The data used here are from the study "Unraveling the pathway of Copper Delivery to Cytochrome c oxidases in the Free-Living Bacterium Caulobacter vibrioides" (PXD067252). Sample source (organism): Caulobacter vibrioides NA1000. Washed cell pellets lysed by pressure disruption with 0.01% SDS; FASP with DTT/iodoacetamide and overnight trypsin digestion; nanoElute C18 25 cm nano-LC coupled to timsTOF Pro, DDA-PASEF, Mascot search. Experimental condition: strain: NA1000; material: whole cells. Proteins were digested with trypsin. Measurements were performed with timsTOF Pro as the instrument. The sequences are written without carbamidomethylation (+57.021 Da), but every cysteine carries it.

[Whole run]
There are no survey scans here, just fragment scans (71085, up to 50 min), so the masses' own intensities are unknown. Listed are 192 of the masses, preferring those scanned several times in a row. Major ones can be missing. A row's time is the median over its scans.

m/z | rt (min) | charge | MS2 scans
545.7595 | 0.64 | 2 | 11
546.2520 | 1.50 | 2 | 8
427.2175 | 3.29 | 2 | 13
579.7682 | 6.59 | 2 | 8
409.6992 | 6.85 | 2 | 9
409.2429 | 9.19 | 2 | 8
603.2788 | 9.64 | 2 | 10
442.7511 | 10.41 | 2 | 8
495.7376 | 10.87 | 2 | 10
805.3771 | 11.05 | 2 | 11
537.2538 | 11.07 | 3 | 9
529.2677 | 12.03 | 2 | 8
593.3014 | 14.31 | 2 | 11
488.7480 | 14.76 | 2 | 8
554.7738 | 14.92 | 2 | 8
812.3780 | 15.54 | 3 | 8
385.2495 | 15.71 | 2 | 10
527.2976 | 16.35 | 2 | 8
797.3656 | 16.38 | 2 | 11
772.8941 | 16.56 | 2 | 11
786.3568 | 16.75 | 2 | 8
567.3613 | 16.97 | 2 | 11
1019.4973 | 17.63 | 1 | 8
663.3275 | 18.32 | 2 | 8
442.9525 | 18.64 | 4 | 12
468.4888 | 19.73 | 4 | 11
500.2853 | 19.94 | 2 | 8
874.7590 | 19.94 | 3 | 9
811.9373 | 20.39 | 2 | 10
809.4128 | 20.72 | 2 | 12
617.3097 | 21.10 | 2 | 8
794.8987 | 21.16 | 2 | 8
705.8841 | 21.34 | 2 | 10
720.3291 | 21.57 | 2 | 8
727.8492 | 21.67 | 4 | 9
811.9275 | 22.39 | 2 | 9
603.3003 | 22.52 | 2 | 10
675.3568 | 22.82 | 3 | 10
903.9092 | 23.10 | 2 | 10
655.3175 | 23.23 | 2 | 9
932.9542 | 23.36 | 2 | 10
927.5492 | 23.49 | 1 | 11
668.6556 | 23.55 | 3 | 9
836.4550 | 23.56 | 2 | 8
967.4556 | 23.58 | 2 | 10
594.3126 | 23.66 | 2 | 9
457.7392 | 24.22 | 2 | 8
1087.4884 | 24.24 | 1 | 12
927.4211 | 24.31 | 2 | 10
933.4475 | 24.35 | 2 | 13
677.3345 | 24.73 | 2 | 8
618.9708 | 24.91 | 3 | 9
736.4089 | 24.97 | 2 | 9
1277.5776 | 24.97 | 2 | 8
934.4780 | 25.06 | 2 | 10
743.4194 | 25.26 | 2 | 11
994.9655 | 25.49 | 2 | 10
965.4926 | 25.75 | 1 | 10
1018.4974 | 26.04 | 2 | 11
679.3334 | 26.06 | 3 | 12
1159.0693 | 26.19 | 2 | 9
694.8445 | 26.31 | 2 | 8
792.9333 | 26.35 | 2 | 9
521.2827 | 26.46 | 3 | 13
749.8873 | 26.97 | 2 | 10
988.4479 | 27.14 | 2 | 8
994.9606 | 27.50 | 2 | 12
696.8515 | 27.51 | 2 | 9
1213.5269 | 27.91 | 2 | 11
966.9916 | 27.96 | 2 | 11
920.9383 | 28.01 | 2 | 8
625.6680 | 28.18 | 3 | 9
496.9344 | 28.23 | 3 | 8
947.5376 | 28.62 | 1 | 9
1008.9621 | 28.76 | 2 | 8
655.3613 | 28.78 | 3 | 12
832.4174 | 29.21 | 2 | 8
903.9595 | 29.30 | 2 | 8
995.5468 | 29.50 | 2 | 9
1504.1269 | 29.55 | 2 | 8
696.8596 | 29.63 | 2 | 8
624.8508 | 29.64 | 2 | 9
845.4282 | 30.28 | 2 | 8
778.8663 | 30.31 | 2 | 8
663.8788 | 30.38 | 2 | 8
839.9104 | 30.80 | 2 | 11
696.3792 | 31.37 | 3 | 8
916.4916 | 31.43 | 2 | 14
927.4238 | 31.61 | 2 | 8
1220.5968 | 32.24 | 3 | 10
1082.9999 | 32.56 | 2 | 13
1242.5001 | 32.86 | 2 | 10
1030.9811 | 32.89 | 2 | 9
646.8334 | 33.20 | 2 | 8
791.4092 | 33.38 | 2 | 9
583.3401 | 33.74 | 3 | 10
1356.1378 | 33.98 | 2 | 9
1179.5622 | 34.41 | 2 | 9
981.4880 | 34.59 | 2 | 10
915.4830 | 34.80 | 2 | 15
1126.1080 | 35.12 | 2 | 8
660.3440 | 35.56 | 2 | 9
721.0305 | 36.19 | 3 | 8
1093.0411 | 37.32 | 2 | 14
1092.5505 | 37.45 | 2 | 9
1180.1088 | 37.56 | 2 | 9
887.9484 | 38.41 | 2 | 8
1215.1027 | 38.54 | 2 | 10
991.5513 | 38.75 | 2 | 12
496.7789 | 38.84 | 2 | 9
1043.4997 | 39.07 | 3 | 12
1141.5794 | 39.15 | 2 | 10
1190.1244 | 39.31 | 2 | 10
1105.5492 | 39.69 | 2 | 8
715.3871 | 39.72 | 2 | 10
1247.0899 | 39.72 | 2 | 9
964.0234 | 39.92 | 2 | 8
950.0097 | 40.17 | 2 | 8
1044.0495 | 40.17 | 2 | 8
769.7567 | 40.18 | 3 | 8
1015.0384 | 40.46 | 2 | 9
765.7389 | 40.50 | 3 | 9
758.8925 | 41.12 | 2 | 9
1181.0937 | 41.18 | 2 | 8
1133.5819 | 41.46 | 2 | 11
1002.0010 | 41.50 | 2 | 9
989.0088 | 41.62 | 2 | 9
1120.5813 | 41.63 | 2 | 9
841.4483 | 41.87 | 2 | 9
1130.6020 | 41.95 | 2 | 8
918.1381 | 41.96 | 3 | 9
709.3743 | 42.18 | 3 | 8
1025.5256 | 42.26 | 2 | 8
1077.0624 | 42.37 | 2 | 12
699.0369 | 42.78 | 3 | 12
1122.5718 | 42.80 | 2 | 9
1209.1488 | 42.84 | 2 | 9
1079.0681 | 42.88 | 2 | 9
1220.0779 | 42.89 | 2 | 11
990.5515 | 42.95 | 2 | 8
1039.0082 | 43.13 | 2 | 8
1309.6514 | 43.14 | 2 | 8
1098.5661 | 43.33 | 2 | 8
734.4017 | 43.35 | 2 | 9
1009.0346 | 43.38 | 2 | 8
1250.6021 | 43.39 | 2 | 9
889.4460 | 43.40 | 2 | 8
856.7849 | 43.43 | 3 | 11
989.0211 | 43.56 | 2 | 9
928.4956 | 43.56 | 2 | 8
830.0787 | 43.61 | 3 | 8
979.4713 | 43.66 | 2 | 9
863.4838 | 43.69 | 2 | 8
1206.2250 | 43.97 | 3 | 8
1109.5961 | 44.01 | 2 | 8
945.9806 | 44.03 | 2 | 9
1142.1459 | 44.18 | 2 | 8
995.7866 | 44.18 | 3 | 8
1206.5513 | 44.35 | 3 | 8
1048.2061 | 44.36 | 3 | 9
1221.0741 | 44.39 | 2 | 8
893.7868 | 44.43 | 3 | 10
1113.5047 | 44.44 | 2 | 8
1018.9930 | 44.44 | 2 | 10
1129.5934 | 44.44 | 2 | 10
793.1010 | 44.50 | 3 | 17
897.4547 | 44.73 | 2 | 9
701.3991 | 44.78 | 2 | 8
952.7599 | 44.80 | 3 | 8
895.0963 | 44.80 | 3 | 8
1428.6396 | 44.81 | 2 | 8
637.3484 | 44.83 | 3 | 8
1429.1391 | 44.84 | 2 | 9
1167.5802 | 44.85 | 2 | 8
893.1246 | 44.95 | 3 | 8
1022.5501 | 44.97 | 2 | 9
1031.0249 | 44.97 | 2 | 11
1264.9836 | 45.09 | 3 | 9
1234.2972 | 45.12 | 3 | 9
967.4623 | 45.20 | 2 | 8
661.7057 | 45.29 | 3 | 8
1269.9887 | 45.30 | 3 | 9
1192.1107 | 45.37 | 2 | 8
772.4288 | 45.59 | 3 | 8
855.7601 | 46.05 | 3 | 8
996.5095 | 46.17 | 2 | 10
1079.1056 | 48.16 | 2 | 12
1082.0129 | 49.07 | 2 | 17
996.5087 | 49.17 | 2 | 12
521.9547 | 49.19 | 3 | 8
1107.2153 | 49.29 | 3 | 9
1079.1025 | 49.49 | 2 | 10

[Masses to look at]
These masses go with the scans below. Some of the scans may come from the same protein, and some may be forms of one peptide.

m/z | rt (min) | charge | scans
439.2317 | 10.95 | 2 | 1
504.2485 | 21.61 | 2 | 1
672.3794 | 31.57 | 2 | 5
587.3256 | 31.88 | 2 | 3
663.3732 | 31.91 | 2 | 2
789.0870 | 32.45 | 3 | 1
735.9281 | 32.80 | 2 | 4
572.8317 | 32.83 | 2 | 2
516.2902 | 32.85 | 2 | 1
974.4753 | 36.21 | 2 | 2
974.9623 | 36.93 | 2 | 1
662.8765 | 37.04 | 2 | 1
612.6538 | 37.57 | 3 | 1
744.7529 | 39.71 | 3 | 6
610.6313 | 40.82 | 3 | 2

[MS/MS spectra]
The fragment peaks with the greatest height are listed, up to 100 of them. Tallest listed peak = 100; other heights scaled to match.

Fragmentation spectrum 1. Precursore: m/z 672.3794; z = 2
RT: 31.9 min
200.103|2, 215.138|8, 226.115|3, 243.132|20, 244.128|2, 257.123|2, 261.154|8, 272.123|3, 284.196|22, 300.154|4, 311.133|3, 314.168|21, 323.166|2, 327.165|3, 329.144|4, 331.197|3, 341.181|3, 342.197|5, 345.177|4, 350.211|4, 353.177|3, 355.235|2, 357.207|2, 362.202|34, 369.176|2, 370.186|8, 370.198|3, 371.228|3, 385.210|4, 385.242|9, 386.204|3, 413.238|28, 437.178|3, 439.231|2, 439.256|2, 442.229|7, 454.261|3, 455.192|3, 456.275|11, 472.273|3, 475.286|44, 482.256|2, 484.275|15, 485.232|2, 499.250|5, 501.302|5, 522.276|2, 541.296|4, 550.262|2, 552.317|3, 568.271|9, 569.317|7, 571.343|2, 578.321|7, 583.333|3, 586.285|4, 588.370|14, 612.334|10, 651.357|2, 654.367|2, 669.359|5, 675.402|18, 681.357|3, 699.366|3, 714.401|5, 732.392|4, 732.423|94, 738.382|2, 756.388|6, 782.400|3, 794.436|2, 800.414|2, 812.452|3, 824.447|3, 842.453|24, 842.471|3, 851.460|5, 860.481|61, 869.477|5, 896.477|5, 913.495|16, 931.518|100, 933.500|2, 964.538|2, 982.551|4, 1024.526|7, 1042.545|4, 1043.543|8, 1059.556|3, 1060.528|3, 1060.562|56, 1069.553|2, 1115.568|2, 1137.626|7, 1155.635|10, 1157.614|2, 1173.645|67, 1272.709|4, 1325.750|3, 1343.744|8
Call: AVLEAQGSILTNK, probability 0.99
Annotation: int AQ at 200.10, int LT at 215.14, int LE at 243.13, y2-NH3+ at 244.13, int AQG at 257.12, y2+ at 261.15, b3+ at 284.20, int EAQ-H2O at 311.13, int LEA at 314.17, int EAQ at 329.14, y3-NH3+ at 345.18, y3+ at 362.20, int GSIL at 371.23, a4+ at 385.24, int QGSI at 386.20, b4+ at 413.24, int LEAQ at 442.23, y4+ at 475.29, b5+ at 484.28, y10-NH3++ at 522.28, y5-NH3+ at 571.34, y11-H2O++ at 578.32, y5+ at 588.37, b6+ at 612.33, b7+ at 669.36, y6+ at 675.40, y7+ at 732.42, b8-H2O+ at 738.38, b8+ at 756.39, y8-H2O+ at 842.47, b9-H2O+ at 851.46, y8+ at 860.48, b9+ at 869.48, y9+ at 931.52, b10-H2O+ at 964.54, b10+ at 982.55, y10-H2O+ at 1042.55, y10-NH3+ at 1043.54, y10+ at 1060.56, y11-H2O+ at 1155.64, y11+ at 1173.65, y12+ at 1272.71, precursor+ at 1343.74

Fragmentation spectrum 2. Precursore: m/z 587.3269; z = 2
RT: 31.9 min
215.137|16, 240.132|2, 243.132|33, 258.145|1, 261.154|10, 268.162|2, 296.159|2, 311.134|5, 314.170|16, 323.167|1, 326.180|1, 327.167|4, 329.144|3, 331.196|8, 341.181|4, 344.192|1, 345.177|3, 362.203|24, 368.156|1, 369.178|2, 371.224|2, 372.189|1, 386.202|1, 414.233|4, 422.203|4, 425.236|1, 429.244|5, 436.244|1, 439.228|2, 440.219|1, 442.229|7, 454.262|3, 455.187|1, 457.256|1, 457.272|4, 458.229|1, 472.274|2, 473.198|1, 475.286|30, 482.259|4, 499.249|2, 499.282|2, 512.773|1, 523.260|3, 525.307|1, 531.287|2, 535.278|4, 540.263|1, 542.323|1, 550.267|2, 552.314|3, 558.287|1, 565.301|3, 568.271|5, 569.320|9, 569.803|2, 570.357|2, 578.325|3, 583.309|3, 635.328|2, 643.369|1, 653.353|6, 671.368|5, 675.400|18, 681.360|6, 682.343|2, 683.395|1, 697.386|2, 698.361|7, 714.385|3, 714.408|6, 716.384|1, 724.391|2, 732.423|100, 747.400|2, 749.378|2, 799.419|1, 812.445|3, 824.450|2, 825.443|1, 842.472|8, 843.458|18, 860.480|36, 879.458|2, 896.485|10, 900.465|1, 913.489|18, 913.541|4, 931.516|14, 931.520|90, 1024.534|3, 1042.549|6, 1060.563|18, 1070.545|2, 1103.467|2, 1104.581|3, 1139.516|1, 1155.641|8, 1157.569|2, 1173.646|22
Against scan 1, this peptide measures about 170.11 Da lighter. Shared peaks include that scan's y2+, y3+, y4+, y6+, y7+, y8+, y9+ and y10+. Moved by the same mass: that scan's b4+ to 243.13 (b2+ here), b5+ to 314.17 (b3+ here), b6+ to 442.23 (b4+ here), b7+ to 499.25 (b5+ here), b10+ to 812.45 (b8+ here).
Call: LEAQGSILTNK, probability 0.99
Annotation: a2+ at 215.14, int GSI-H2O at 240.13, b2+ at 243.13, int GSI at 258.15, y2+ at 261.15, b3-H2O+ at 296.16, int EAQ-H2O at 311.13, b3+ at 314.17, int EAQ at 329.14, y3-H2O+ at 344.19, y3-NH3+ at 345.18, y3+ at 362.20, int QGSI at 386.20, a4+ at 414.23, b4+ at 442.23, y9-H2O++ at 457.26, y4-H2O+ at 457.27, y4+ at 475.29, b5+ at 499.25, b6-H2O+ at 568.27, y5-H2O+ at 570.36, precursor-H2O++ at 578.33, y6+ at 675.40, b7-H2O+ at 681.36, b7-NH3+ at 682.34, y7-H2O+ at 714.41, y7+ at 732.42, b8+ at 812.45, y8-H2O+ at 842.47, y8-NH3+ at 843.46, y8+ at 860.48, b9+ at 913.49, y9+ at 931.52, y10-H2O+ at 1042.55, y10+ at 1060.56, precursor+ at 1173.65

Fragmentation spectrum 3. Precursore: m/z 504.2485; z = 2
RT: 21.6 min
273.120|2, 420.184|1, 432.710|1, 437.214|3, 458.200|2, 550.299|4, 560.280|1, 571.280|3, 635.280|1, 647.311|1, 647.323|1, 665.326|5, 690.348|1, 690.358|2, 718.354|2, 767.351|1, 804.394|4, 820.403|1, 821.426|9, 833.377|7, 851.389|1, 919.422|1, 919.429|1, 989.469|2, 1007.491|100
Call: ADRDIFDR, probability 0.99
Annotation: y2-NH3+ at 273.12, y3-NH3+ at 420.18, y3+ at 437.21, b4+ at 458.20, y4+ at 550.30, b5+ at 571.28, y5-H2O+ at 647.31, y5+ at 665.33, a6+ at 690.36, b6+ at 718.35, y6-NH3+ at 804.39, y6+ at 821.43, b7+ at 833.38, y7-NH3+ at 919.43, precursor+ at 1007.49

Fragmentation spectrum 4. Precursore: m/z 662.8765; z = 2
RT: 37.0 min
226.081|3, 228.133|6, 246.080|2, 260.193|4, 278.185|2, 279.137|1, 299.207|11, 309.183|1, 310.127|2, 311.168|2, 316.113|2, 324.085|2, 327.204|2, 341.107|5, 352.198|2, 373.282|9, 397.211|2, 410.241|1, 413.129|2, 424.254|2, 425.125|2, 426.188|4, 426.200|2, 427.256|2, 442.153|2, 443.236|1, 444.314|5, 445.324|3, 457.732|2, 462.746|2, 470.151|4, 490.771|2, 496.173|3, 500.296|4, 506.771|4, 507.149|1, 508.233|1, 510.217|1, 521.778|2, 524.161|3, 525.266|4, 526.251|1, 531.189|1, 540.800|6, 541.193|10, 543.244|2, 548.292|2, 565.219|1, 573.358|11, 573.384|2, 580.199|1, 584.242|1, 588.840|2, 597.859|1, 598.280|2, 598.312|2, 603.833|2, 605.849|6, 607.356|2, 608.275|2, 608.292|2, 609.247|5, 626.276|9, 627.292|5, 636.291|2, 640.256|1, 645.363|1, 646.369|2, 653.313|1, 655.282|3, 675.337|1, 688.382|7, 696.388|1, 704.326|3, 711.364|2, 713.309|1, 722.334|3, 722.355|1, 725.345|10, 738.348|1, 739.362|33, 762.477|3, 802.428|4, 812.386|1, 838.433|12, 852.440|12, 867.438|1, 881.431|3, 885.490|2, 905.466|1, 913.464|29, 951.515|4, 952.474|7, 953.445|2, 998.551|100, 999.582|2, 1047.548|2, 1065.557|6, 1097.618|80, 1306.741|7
Call: GGLVLT(-h2o)NDEAIIK, probability 0.90
Annotation: b3+ at 228.13, y2+ at 260.19, a4+ at 299.21, int LT(-h2o)N at 311.17, int DEA at 316.11, b4+ at 327.20, y3+ at 373.28, int VLT(-h2o)N at 410.24, int LT(-h2o)ND at 426.20, int EAII at 427.26, int T(-h2o)NDE at 442.15, y8++ at 443.24, y4+ at 444.31, y9-H2O++ at 490.77, y10-NH3++ at 540.80, y5+ at 573.36, y11++ at 605.85, y6+ at 688.38, y7+ at 802.43, b9+ at 881.43, b10+ at 952.47, y9+ at 998.55, b11-H2O+ at 1047.55, b11+ at 1065.56, y10+ at 1097.62

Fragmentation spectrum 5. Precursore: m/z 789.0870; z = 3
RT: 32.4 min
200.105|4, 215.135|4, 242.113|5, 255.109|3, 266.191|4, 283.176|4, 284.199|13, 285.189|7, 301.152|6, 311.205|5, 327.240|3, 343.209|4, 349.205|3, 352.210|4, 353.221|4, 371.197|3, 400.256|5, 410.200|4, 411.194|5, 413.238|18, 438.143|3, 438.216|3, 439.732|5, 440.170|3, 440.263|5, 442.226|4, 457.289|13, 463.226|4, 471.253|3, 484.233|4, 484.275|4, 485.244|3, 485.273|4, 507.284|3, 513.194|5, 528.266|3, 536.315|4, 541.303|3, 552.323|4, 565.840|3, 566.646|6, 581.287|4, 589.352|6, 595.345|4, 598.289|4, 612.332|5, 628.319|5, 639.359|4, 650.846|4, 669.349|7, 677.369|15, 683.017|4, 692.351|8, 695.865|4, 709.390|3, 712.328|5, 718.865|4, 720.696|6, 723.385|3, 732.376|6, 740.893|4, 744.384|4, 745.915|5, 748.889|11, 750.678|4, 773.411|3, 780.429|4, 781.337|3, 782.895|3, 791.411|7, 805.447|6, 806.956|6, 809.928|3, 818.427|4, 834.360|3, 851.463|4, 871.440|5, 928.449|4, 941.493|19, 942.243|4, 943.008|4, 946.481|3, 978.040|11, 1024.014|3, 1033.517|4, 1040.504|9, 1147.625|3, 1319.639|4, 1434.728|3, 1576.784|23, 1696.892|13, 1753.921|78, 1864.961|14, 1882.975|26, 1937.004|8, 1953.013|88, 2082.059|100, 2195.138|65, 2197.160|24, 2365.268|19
Compared with scan 1, the neutral mass is about 1021.49 Da heavier. Shared peaks include scan 1's b3+, b4+, b5+, b6+ and b7+. Moved by the same mass: scan 1's y6+ to 1696.89 (y15+ here), y7+ to 1753.92 (y16+ here), y9+ to 1953.01 (y18+ here), y10+ to 2082.06 (y19+ here), y11+ to 2195.14 (y20+ here).
Call: AVLEAQGSILTNKYAEGYPGKR, probability 0.99
Annotation: int PGK at 283.18, b3+ at 284.20, y3-NH3+ at 343.21, b4+ at 413.24, y4-NH3+ at 440.26, int LEAQ at 442.23, y4+ at 457.29, b5+ at 484.28, b6+ at 612.33, b7+ at 669.35, y6+ at 677.37, y12++ at 692.35, y13++ at 748.89, b15++ at 780.43, y14++ at 805.45, b9-H2O+ at 851.46, y17++ at 941.49, b18-NH3++ at 946.48, y9+ at 1040.50, y15+ at 1696.89, y16+ at 1753.92, y17-NH3+ at 1864.96, y18+ at 1953.01, y19+ at 2082.06, y20+ at 2195.14

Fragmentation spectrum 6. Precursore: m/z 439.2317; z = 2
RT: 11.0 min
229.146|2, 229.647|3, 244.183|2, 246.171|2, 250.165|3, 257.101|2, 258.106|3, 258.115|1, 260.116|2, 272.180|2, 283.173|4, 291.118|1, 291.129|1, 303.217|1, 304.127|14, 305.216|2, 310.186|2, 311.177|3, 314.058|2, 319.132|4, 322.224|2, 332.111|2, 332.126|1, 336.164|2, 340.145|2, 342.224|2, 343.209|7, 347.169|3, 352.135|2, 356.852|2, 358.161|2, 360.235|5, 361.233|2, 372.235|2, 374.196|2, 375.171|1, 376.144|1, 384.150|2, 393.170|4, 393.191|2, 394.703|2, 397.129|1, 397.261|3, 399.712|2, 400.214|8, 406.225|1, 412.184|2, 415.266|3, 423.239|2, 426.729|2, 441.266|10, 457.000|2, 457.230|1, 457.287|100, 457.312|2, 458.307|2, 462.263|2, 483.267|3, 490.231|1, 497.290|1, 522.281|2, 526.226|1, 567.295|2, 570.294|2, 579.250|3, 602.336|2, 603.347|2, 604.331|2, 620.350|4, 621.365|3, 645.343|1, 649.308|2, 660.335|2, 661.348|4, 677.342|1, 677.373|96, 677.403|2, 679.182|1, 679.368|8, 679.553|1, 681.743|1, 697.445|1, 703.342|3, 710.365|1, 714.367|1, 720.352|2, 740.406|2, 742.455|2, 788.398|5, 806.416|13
Call: AEGYPGKR, probability 0.99
Annotation: y4++ at 229.15, b3+ at 258.11, y2+ at 303.22, y3-H2O+ at 342.22, y3-NH3+ at 343.21, y3+ at 360.24, y7-H2O++ at 394.70, y4+ at 457.29, y5+ at 620.35, y6-NH3+ at 660.34, y6+ at 677.37, b7+ at 703.34, y7-H2O+ at 788.40, y7+ at 806.42

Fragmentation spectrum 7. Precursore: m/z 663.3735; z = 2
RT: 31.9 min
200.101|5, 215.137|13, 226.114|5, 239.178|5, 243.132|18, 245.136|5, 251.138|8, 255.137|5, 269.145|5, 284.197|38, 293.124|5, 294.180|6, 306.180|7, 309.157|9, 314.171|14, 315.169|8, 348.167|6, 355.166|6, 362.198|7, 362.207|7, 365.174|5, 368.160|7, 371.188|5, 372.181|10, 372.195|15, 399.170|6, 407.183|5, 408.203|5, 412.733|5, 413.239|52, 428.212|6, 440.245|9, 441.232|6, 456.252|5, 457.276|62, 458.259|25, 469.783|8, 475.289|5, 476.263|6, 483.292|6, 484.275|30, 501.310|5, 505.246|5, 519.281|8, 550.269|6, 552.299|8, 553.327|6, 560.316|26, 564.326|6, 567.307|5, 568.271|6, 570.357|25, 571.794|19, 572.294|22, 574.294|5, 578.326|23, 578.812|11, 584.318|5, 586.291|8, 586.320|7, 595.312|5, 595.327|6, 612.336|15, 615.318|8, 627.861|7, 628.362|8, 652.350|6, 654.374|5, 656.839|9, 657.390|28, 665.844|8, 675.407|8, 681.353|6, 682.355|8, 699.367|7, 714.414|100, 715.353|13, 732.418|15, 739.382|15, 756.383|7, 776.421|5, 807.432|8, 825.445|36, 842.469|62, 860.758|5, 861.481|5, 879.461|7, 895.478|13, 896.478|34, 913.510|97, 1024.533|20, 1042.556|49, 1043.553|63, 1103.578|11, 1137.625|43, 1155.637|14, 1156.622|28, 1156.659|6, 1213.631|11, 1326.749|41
Call: no peptide assigned

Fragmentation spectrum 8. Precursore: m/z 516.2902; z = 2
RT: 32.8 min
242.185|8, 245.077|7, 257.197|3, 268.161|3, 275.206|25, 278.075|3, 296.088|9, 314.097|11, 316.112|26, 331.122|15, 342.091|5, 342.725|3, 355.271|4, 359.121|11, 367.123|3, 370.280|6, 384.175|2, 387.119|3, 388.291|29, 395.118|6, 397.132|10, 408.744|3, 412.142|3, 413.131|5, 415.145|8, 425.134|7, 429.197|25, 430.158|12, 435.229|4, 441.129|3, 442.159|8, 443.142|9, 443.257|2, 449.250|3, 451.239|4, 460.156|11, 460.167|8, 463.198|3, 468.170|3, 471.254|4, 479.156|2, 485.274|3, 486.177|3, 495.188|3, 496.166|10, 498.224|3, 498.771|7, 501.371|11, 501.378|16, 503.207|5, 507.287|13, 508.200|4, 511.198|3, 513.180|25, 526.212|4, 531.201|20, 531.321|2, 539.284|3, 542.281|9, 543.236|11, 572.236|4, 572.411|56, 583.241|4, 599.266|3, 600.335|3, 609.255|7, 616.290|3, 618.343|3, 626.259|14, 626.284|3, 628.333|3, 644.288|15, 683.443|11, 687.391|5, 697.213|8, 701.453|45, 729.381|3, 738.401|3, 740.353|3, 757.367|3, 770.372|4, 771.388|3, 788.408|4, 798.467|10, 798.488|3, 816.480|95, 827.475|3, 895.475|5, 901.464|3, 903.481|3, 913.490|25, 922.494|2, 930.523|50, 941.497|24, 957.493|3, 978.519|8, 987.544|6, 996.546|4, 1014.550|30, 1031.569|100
Call: TNDEAIIKK, probability 0.99
Annotation: int IK at 242.19, int DE at 245.08, y2-H2O+ at 257.20, y2+ at 275.21, b3-NH3+ at 314.10, int DEA at 316.11, b3+ at 331.12, int IIK at 355.27, int NDE at 359.12, y3-H2O+ at 370.28, y3+ at 388.29, y7++ at 408.74, int DEAI at 429.20, int NDEA at 430.16, b4-H2O+ at 442.16, b4-NH3+ at 443.14, b4+ at 460.17, y4+ at 501.38, a5+ at 503.21, precursor-H2O++ at 507.29, b5+ at 531.20, y5+ at 572.41, a6+ at 616.29, b6-H2O+ at 626.28, b6+ at 644.29, y6-H2O+ at 683.44, y6+ at 701.45, b7-NH3+ at 740.35, b7+ at 757.37, y7-H2O+ at 798.47, y7+ at 816.48, y8-NH3+ at 913.49, y8+ at 930.52, precursor+ at 1031.57

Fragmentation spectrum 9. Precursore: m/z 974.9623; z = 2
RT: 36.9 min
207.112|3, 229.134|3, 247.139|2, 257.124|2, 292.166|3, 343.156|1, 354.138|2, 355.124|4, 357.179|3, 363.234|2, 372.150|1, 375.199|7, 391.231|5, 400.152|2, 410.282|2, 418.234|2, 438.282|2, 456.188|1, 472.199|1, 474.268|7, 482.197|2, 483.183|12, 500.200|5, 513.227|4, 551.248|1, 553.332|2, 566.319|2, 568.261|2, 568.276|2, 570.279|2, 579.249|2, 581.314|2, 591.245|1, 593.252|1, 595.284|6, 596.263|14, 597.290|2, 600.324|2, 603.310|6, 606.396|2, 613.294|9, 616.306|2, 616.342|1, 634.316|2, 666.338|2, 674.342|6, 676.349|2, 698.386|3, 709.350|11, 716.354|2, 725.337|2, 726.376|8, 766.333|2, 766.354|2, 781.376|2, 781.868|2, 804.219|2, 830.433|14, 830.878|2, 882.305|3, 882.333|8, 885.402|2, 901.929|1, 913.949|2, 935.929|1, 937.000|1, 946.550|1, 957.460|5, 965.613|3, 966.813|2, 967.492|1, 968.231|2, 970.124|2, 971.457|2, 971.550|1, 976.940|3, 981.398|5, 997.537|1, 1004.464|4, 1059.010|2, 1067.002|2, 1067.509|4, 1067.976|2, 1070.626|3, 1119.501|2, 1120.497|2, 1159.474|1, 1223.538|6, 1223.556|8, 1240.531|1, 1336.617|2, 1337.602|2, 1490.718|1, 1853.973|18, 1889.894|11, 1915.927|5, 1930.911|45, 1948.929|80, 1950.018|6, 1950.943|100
Call: QQDQLIDYDGVAEVAQ(deam)R, probability 0.95
Annotation: b2+ at 257.12, b3-H2O+ at 354.14, b3-NH3+ at 355.12, b3+ at 372.15, y3+ at 375.20, y4+ at 474.27, b4-H2O+ at 482.20, b4-NH3+ at 483.18, b5-H2O+ at 595.28, b5-NH3+ at 596.26, y5+ at 603.31, b5+ at 613.29, y6+ at 674.34, a6+ at 698.39, b6-NH3+ at 709.35, y13-H2O++ at 716.35, b6+ at 726.38, y8+ at 830.43, y16-H2O++ at 901.93, b8+ at 1004.46, b9+ at 1119.50, b9+ 13C at 1120.50, b10-NH3+ at 1159.47, y11+ at 1223.56, y12+ at 1336.62, precursor+ at 1948.93

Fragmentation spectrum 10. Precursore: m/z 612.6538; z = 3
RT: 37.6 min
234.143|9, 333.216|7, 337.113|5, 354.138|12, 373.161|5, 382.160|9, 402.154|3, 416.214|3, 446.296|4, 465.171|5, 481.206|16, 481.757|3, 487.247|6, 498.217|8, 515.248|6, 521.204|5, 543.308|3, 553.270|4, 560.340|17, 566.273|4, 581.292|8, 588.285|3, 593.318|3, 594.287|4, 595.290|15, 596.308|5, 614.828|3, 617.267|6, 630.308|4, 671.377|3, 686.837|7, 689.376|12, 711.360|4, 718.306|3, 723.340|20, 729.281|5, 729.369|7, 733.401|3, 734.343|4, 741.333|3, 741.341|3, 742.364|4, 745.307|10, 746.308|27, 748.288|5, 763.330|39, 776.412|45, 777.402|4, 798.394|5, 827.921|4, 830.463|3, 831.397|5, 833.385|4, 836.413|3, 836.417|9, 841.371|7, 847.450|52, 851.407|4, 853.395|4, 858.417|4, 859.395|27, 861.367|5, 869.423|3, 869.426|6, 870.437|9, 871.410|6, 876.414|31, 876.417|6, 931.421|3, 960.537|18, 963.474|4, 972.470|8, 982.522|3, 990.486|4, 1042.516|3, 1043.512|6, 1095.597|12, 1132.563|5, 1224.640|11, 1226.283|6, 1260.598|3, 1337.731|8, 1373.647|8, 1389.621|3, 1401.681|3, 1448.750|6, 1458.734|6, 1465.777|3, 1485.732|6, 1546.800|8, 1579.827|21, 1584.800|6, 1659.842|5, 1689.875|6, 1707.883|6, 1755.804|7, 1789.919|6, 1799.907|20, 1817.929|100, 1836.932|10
Call: QQNQIELIASENIVSK plus a sodium ion in place of a proton (+21.982 Da), site not determined, probability 0.90
Annotation: y2+ at 234.14, y3+ at 333.22, b3-NH3+ at 354.14, y4+ at 446.30, y5-NH3+ at 543.31, y5+ at 560.34, b5-NH3+ at 595.29, y6+ at 711.36, b6-H2O+ at 723.34, y13++ at 733.40, b6+ at 741.34, y7+ at 798.39, b7-H2O+ at 836.42, y8-H2O+ at 851.41, y8+ at 869.43, y9+ at 982.52, y10+ at 1095.60, y11+ at 1224.64, y12+ at 1337.73, b12-NH3+ at 1373.65, y13-NH3+ at 1448.75, y13+ at 1465.78, b13-H2O+ at 1485.73, y14+ at 1579.83, b14-H2O+ at 1584.80, y15+ at 1707.88

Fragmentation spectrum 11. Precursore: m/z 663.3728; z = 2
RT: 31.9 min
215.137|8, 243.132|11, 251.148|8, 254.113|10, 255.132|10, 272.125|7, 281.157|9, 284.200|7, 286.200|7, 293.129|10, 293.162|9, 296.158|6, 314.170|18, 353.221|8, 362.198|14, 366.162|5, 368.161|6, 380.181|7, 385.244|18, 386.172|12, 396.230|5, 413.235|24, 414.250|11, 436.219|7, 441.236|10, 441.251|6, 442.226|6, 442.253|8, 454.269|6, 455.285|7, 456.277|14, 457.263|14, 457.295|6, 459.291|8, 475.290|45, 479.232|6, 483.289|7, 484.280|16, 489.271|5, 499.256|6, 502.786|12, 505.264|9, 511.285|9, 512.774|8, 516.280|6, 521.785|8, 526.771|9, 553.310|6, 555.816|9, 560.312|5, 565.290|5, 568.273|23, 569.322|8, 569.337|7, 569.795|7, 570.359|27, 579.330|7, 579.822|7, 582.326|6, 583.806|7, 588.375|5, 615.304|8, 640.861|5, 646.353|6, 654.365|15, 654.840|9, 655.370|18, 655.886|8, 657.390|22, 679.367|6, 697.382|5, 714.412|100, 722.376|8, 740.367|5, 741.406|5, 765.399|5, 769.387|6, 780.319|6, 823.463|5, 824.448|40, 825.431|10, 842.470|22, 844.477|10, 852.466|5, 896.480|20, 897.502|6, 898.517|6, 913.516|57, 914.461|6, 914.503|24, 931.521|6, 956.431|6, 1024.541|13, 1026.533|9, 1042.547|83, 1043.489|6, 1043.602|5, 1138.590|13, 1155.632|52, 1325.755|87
Relative to scan 1, the neutral mass is about 18.01 Da lighter. The peaks in common include scan 1's b3+, b4+, b5+, y3+, y4+ and y5+. Shifted by that mass: scan 1's y6+ to 657.39, y7+ to 714.41, y8+ to 842.47, y9+ to 913.52, y10+ to 1042.55.
Call: AVLEAQGS(-h2o)ILTNK, probability 0.85
Annotation: int LT at 215.14, int LE at 243.13, b3+ at 284.20, int LEA at 314.17, int GS(-h2o)IL at 353.22, y3+ at 362.20, a4+ at 385.24, b4+ at 413.24, y9++ at 457.26, y4+ at 475.29, b5+ at 484.28, y10-H2O++ at 512.77, y10++ at 521.79, y11-H2O++ at 569.32, y5-H2O+ at 570.36, y5+ at 588.38, precursor-H2O++ at 654.37, y6+ at 657.39, y7-NH3+ at 697.38, y7+ at 714.41, y8-H2O+ at 824.45, y8-NH3+ at 825.43, y8+ at 842.47, y9-NH3+ at 896.48, y9+ at 913.52, y10-H2O+ at 1024.54, y10+ at 1042.55, y11-NH3+ at 1138.59, y11+ at 1155.63

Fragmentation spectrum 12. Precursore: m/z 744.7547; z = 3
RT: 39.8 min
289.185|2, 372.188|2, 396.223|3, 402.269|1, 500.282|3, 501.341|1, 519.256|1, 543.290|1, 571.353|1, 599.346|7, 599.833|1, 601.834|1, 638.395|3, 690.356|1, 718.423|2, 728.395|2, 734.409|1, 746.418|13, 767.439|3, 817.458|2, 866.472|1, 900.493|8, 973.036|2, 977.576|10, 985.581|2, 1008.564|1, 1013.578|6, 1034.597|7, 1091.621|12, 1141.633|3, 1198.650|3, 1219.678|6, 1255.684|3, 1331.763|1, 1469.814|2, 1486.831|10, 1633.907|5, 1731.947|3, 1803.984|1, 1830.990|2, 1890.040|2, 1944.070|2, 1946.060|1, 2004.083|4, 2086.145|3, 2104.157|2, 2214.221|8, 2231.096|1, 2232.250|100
Call: KVNSAVFPGLQGGPLEHVIAAK, probability 0.99
Annotation: y3+ at 289.19, int VNSA at 372.19, int PGLQ at 396.22, y4+ at 402.27, b5+ at 500.28, y5+ at 501.34, a6+ at 571.35, b6+ at 599.35, b12++ at 599.83, y12-NH3++ at 601.83, y6+ at 638.40, a7+ at 718.42, b7+ at 746.42, y7+ at 767.44, y16++ at 817.46, b17++ at 866.47, b9+ at 900.49, y9+ at 977.58, a10+ at 985.58, b10+ at 1013.58, y10+ at 1034.60, y11+ at 1091.62, b11+ at 1141.63, b12+ at 1198.65, y12+ at 1219.68, b13+ at 1255.68, y15-NH3+ at 1469.81, y15+ at 1486.83, y16+ at 1633.91, b18+ at 1830.99, b19+ at 1944.07, b21+ at 2086.15, y21+ at 2104.16, precursor+ at 2232.25

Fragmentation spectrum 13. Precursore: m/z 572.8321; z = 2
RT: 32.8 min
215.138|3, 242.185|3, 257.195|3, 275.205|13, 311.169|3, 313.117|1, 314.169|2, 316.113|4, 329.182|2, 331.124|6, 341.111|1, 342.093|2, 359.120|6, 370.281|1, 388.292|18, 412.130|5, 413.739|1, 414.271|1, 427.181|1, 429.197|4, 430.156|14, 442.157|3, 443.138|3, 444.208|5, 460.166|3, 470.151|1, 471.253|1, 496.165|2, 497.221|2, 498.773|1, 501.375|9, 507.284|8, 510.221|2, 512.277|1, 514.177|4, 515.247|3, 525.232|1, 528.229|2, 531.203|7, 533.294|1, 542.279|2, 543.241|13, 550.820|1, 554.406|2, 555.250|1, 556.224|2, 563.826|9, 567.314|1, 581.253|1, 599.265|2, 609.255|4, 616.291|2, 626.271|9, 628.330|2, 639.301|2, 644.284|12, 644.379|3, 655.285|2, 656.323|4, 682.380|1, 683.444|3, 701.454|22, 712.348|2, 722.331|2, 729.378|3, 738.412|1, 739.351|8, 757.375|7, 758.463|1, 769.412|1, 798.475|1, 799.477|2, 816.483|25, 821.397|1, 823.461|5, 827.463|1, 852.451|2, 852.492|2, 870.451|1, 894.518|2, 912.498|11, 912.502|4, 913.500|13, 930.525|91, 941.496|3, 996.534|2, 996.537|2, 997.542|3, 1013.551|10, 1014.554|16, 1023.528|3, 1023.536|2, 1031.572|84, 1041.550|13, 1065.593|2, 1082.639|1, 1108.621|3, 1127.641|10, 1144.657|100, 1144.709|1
Compared with scan 8, the neutral mass is about 113.08 Da heavier. Recurring here: that scan's y2+, y3+, y4+, y6+, y7+ and y8+. Moved by the same mass: scan 8's b3+ to 444.21 (b4+ here), b5+ to 644.28 (b6+ here), b6+ to 757.38 (b7+ here), b7+ to 870.45 (b8+ here).
Call: LTNDEAIIKK, probability 0.99
Annotation: b2+ at 215.14, int IK at 242.19, y2-H2O+ at 257.20, y2+ at 275.21, b3-H2O+ at 311.17, int EAI at 314.17, int DEA at 316.11, b3+ at 329.18, int TND at 331.12, int NDE-H2O at 341.11, int NDE at 359.12, y3-H2O+ at 370.28, y3+ at 388.29, b4-NH3+ at 427.18, int DEAI at 429.20, int NDEA at 430.16, b4+ at 444.21, int TNDE at 460.17, y4+ at 501.38, y9-H2O++ at 507.28, b5-NH3+ at 556.22, precursor-H2O++ at 563.83, a6+ at 616.29, b6-H2O+ at 626.27, b6+ at 644.28, y6-H2O+ at 683.44, y6+ at 701.45, a7+ at 729.38, b7+ at 757.38, y7-H2O+ at 798.48, y7+ at 816.48, b8-H2O+ at 852.45, b8+ at 870.45, y8-NH3+ at 913.50, y8+ at 930.53, y9-NH3+ at 1014.55, y9+ at 1031.57, precursor+ at 1144.66

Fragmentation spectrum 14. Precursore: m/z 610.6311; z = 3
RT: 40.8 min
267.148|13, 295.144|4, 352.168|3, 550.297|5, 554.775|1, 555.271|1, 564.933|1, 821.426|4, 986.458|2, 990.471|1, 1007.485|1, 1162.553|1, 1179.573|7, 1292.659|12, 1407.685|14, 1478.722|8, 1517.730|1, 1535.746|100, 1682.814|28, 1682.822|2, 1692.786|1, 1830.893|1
Call: FFGADLATADRDIFDR, probability 0.99
Annotation: a2+ at 267.15, b2+ at 295.14, b3+ at 352.17, y4+ at 550.30, y9++ at 554.78, y6+ at 821.43, y8-NH3+ at 990.47, y8+ at 1007.49, y10-NH3+ at 1162.55, y10+ at 1179.57, y11+ at 1292.66, y12+ at 1407.69, y13+ at 1478.72, y14-H2O+ at 1517.73, y14+ at 1535.75, y15+ at 1682.81

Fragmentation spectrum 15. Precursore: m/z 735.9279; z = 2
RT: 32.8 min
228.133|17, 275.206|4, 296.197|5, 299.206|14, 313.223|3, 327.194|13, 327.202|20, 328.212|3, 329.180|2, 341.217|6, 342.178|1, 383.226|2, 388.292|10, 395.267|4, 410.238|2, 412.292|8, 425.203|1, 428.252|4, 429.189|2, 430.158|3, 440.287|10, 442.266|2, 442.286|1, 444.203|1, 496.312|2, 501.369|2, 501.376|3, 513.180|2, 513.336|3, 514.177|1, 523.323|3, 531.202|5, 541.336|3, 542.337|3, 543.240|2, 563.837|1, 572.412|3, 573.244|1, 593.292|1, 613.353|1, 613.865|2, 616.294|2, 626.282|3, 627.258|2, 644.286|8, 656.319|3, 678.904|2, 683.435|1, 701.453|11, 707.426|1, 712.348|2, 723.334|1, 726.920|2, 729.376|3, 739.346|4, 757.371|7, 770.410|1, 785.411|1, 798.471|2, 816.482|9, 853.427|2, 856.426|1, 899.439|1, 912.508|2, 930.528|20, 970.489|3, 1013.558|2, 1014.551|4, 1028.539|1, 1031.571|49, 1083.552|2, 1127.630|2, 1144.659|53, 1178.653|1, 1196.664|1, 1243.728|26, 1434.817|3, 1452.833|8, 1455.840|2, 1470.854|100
Against scan 13, this peptide measures about 326.19 Da heavier. Recurring here: scan 13's y2+, y3+, y4+, y6+, y7+, y8+ and y9+. Moved by the same mass: scan 13's b2+ to 541.34 (b6+ here), b4+ to 770.41 (b8+ here), b6+ to 970.49 (b10+ here), b7+ to 1083.55 (b11+ here), b8+ to 1196.66 (b12+ here).
Call: GGLVLTNDEAIIKK, probability 0.99
Annotation: b3+ at 228.13, y2+ at 275.21, a4+ at 299.21, b4+ at 327.20, int LTN at 329.18, y3+ at 388.29, a5+ at 412.29, int VLTN at 428.25, int NDEA at 430.16, b5+ at 440.29, y4+ at 501.38, a6+ at 513.34, b6-H2O+ at 523.32, b6+ at 541.34, y10-H2O++ at 563.84, y5+ at 572.41, y11-H2O++ at 613.35, y11-NH3++ at 613.87, y12++ at 678.90, y6-H2O+ at 683.44, y6+ at 701.45, y13++ at 707.43, precursor-H2O++ at 726.92, b8+ at 770.41, y7-H2O+ at 798.47, y7+ at 816.48, b9+ at 899.44, y8-H2O+ at 912.51, y8+ at 930.53, b10+ at 970.49, y9-H2O+ at 1013.56, y9-NH3+ at 1014.55, y9+ at 1031.57, b11+ at 1083.55, y10-NH3+ at 1127.63, y10+ at 1144.66, b12-H2O+ at 1178.65, b12+ at 1196.66, y11+ at 1243.73, precursor+ at 1470.85

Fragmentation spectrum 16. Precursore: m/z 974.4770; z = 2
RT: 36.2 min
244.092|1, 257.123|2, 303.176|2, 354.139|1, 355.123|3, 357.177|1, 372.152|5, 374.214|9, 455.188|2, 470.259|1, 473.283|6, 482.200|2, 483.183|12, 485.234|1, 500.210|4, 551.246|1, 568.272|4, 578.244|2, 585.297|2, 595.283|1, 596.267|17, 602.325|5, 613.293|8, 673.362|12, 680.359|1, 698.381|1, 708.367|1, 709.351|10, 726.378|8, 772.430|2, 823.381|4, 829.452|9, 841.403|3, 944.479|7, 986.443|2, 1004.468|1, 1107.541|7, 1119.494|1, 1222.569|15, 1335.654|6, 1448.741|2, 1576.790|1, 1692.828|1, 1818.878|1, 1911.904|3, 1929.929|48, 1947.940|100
Relative to scan 9, this peptide measures about 0.97 Da lighter. The peaks in common include scan 9's b2+, b3+, b5+, b6+, b8+ and b9+. Shifted by that mass: scan 9's y5+ to 602.33, y6+ to 673.36, y8+ to 829.45, y11+ to 1222.57, y12+ to 1335.65.
Call: QQDQLIDYDGVAEVAQR, probability 0.99
Annotation: int QD at 244.09, b2+ at 257.12, y2+ at 303.18, b3-H2O+ at 354.14, b3-NH3+ at 355.12, int DQL at 357.18, b3+ at 372.15, y3+ at 374.21, int DQLI at 470.26, y4+ at 473.28, b4-H2O+ at 482.20, b4-NH3+ at 483.18, int QDQL at 485.23, b4+ at 500.21, y5-NH3+ at 585.30, b5-H2O+ at 595.28, b5-NH3+ at 596.27, y5+ at 602.33, b5+ at 613.29, y6+ at 673.36, a6+ at 698.38, b6-H2O+ at 708.37, b6-NH3+ at 709.35, b6+ at 726.38, y7+ at 772.43, y8+ at 829.45, b7+ at 841.40, y9+ at 944.48, b8+ at 1004.47, y10+ at 1107.54, b9+ at 1119.49, y11+ at 1222.57, y12+ at 1335.65, y13+ at 1448.74, y14+ at 1576.79, precursor+ at 1947.94

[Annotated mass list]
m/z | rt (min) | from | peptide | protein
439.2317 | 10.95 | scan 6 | AEGYPGKR | glyA
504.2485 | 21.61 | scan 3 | ADRDIFDR | glyA
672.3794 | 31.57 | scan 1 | AVLEAQGSILTNK | glyA
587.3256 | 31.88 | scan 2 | LEAQGSILTNK | glyA
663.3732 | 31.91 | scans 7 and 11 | AVLEAQGS(-h2o)ILTNK | glyA
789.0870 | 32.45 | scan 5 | AVLEAQGSILTNKYAEGYPGKR | glyA
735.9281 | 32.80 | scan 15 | GGLVLTNDEAIIKK | glyA
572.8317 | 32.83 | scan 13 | LTNDEAIIKK | glyA
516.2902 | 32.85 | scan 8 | TNDEAIIKK | glyA
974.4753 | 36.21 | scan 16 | QQDQLIDYDGVAEVAQR | glyA
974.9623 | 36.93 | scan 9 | QQDQLIDYDGVAEVAQ(deam)R | glyA
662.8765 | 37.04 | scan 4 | GGLVLT(-h2o)NDEAIIK | glyA
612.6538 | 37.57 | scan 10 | QQNQIELIASENIVSK with a sodium ion in place of a proton (+21.982 Da); the site is not settled | glyA
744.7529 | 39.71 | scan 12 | KVNSAVFPGLQGGPLEHVIAAK | glyA
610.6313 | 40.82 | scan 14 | FFGADLATADRDIFDR | glyA

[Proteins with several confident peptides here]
- Scans 1, 2, 3, 4, 5, 6, 8, 9, 10, 11, 12, 13, 14, 15 and 16: 13 peptides of Serine hydroxymethyltransferase (glyA, Q9A8J6). These scans cover residues 10-25, 33-70, 156-172 and 244-278 of its 429 residues.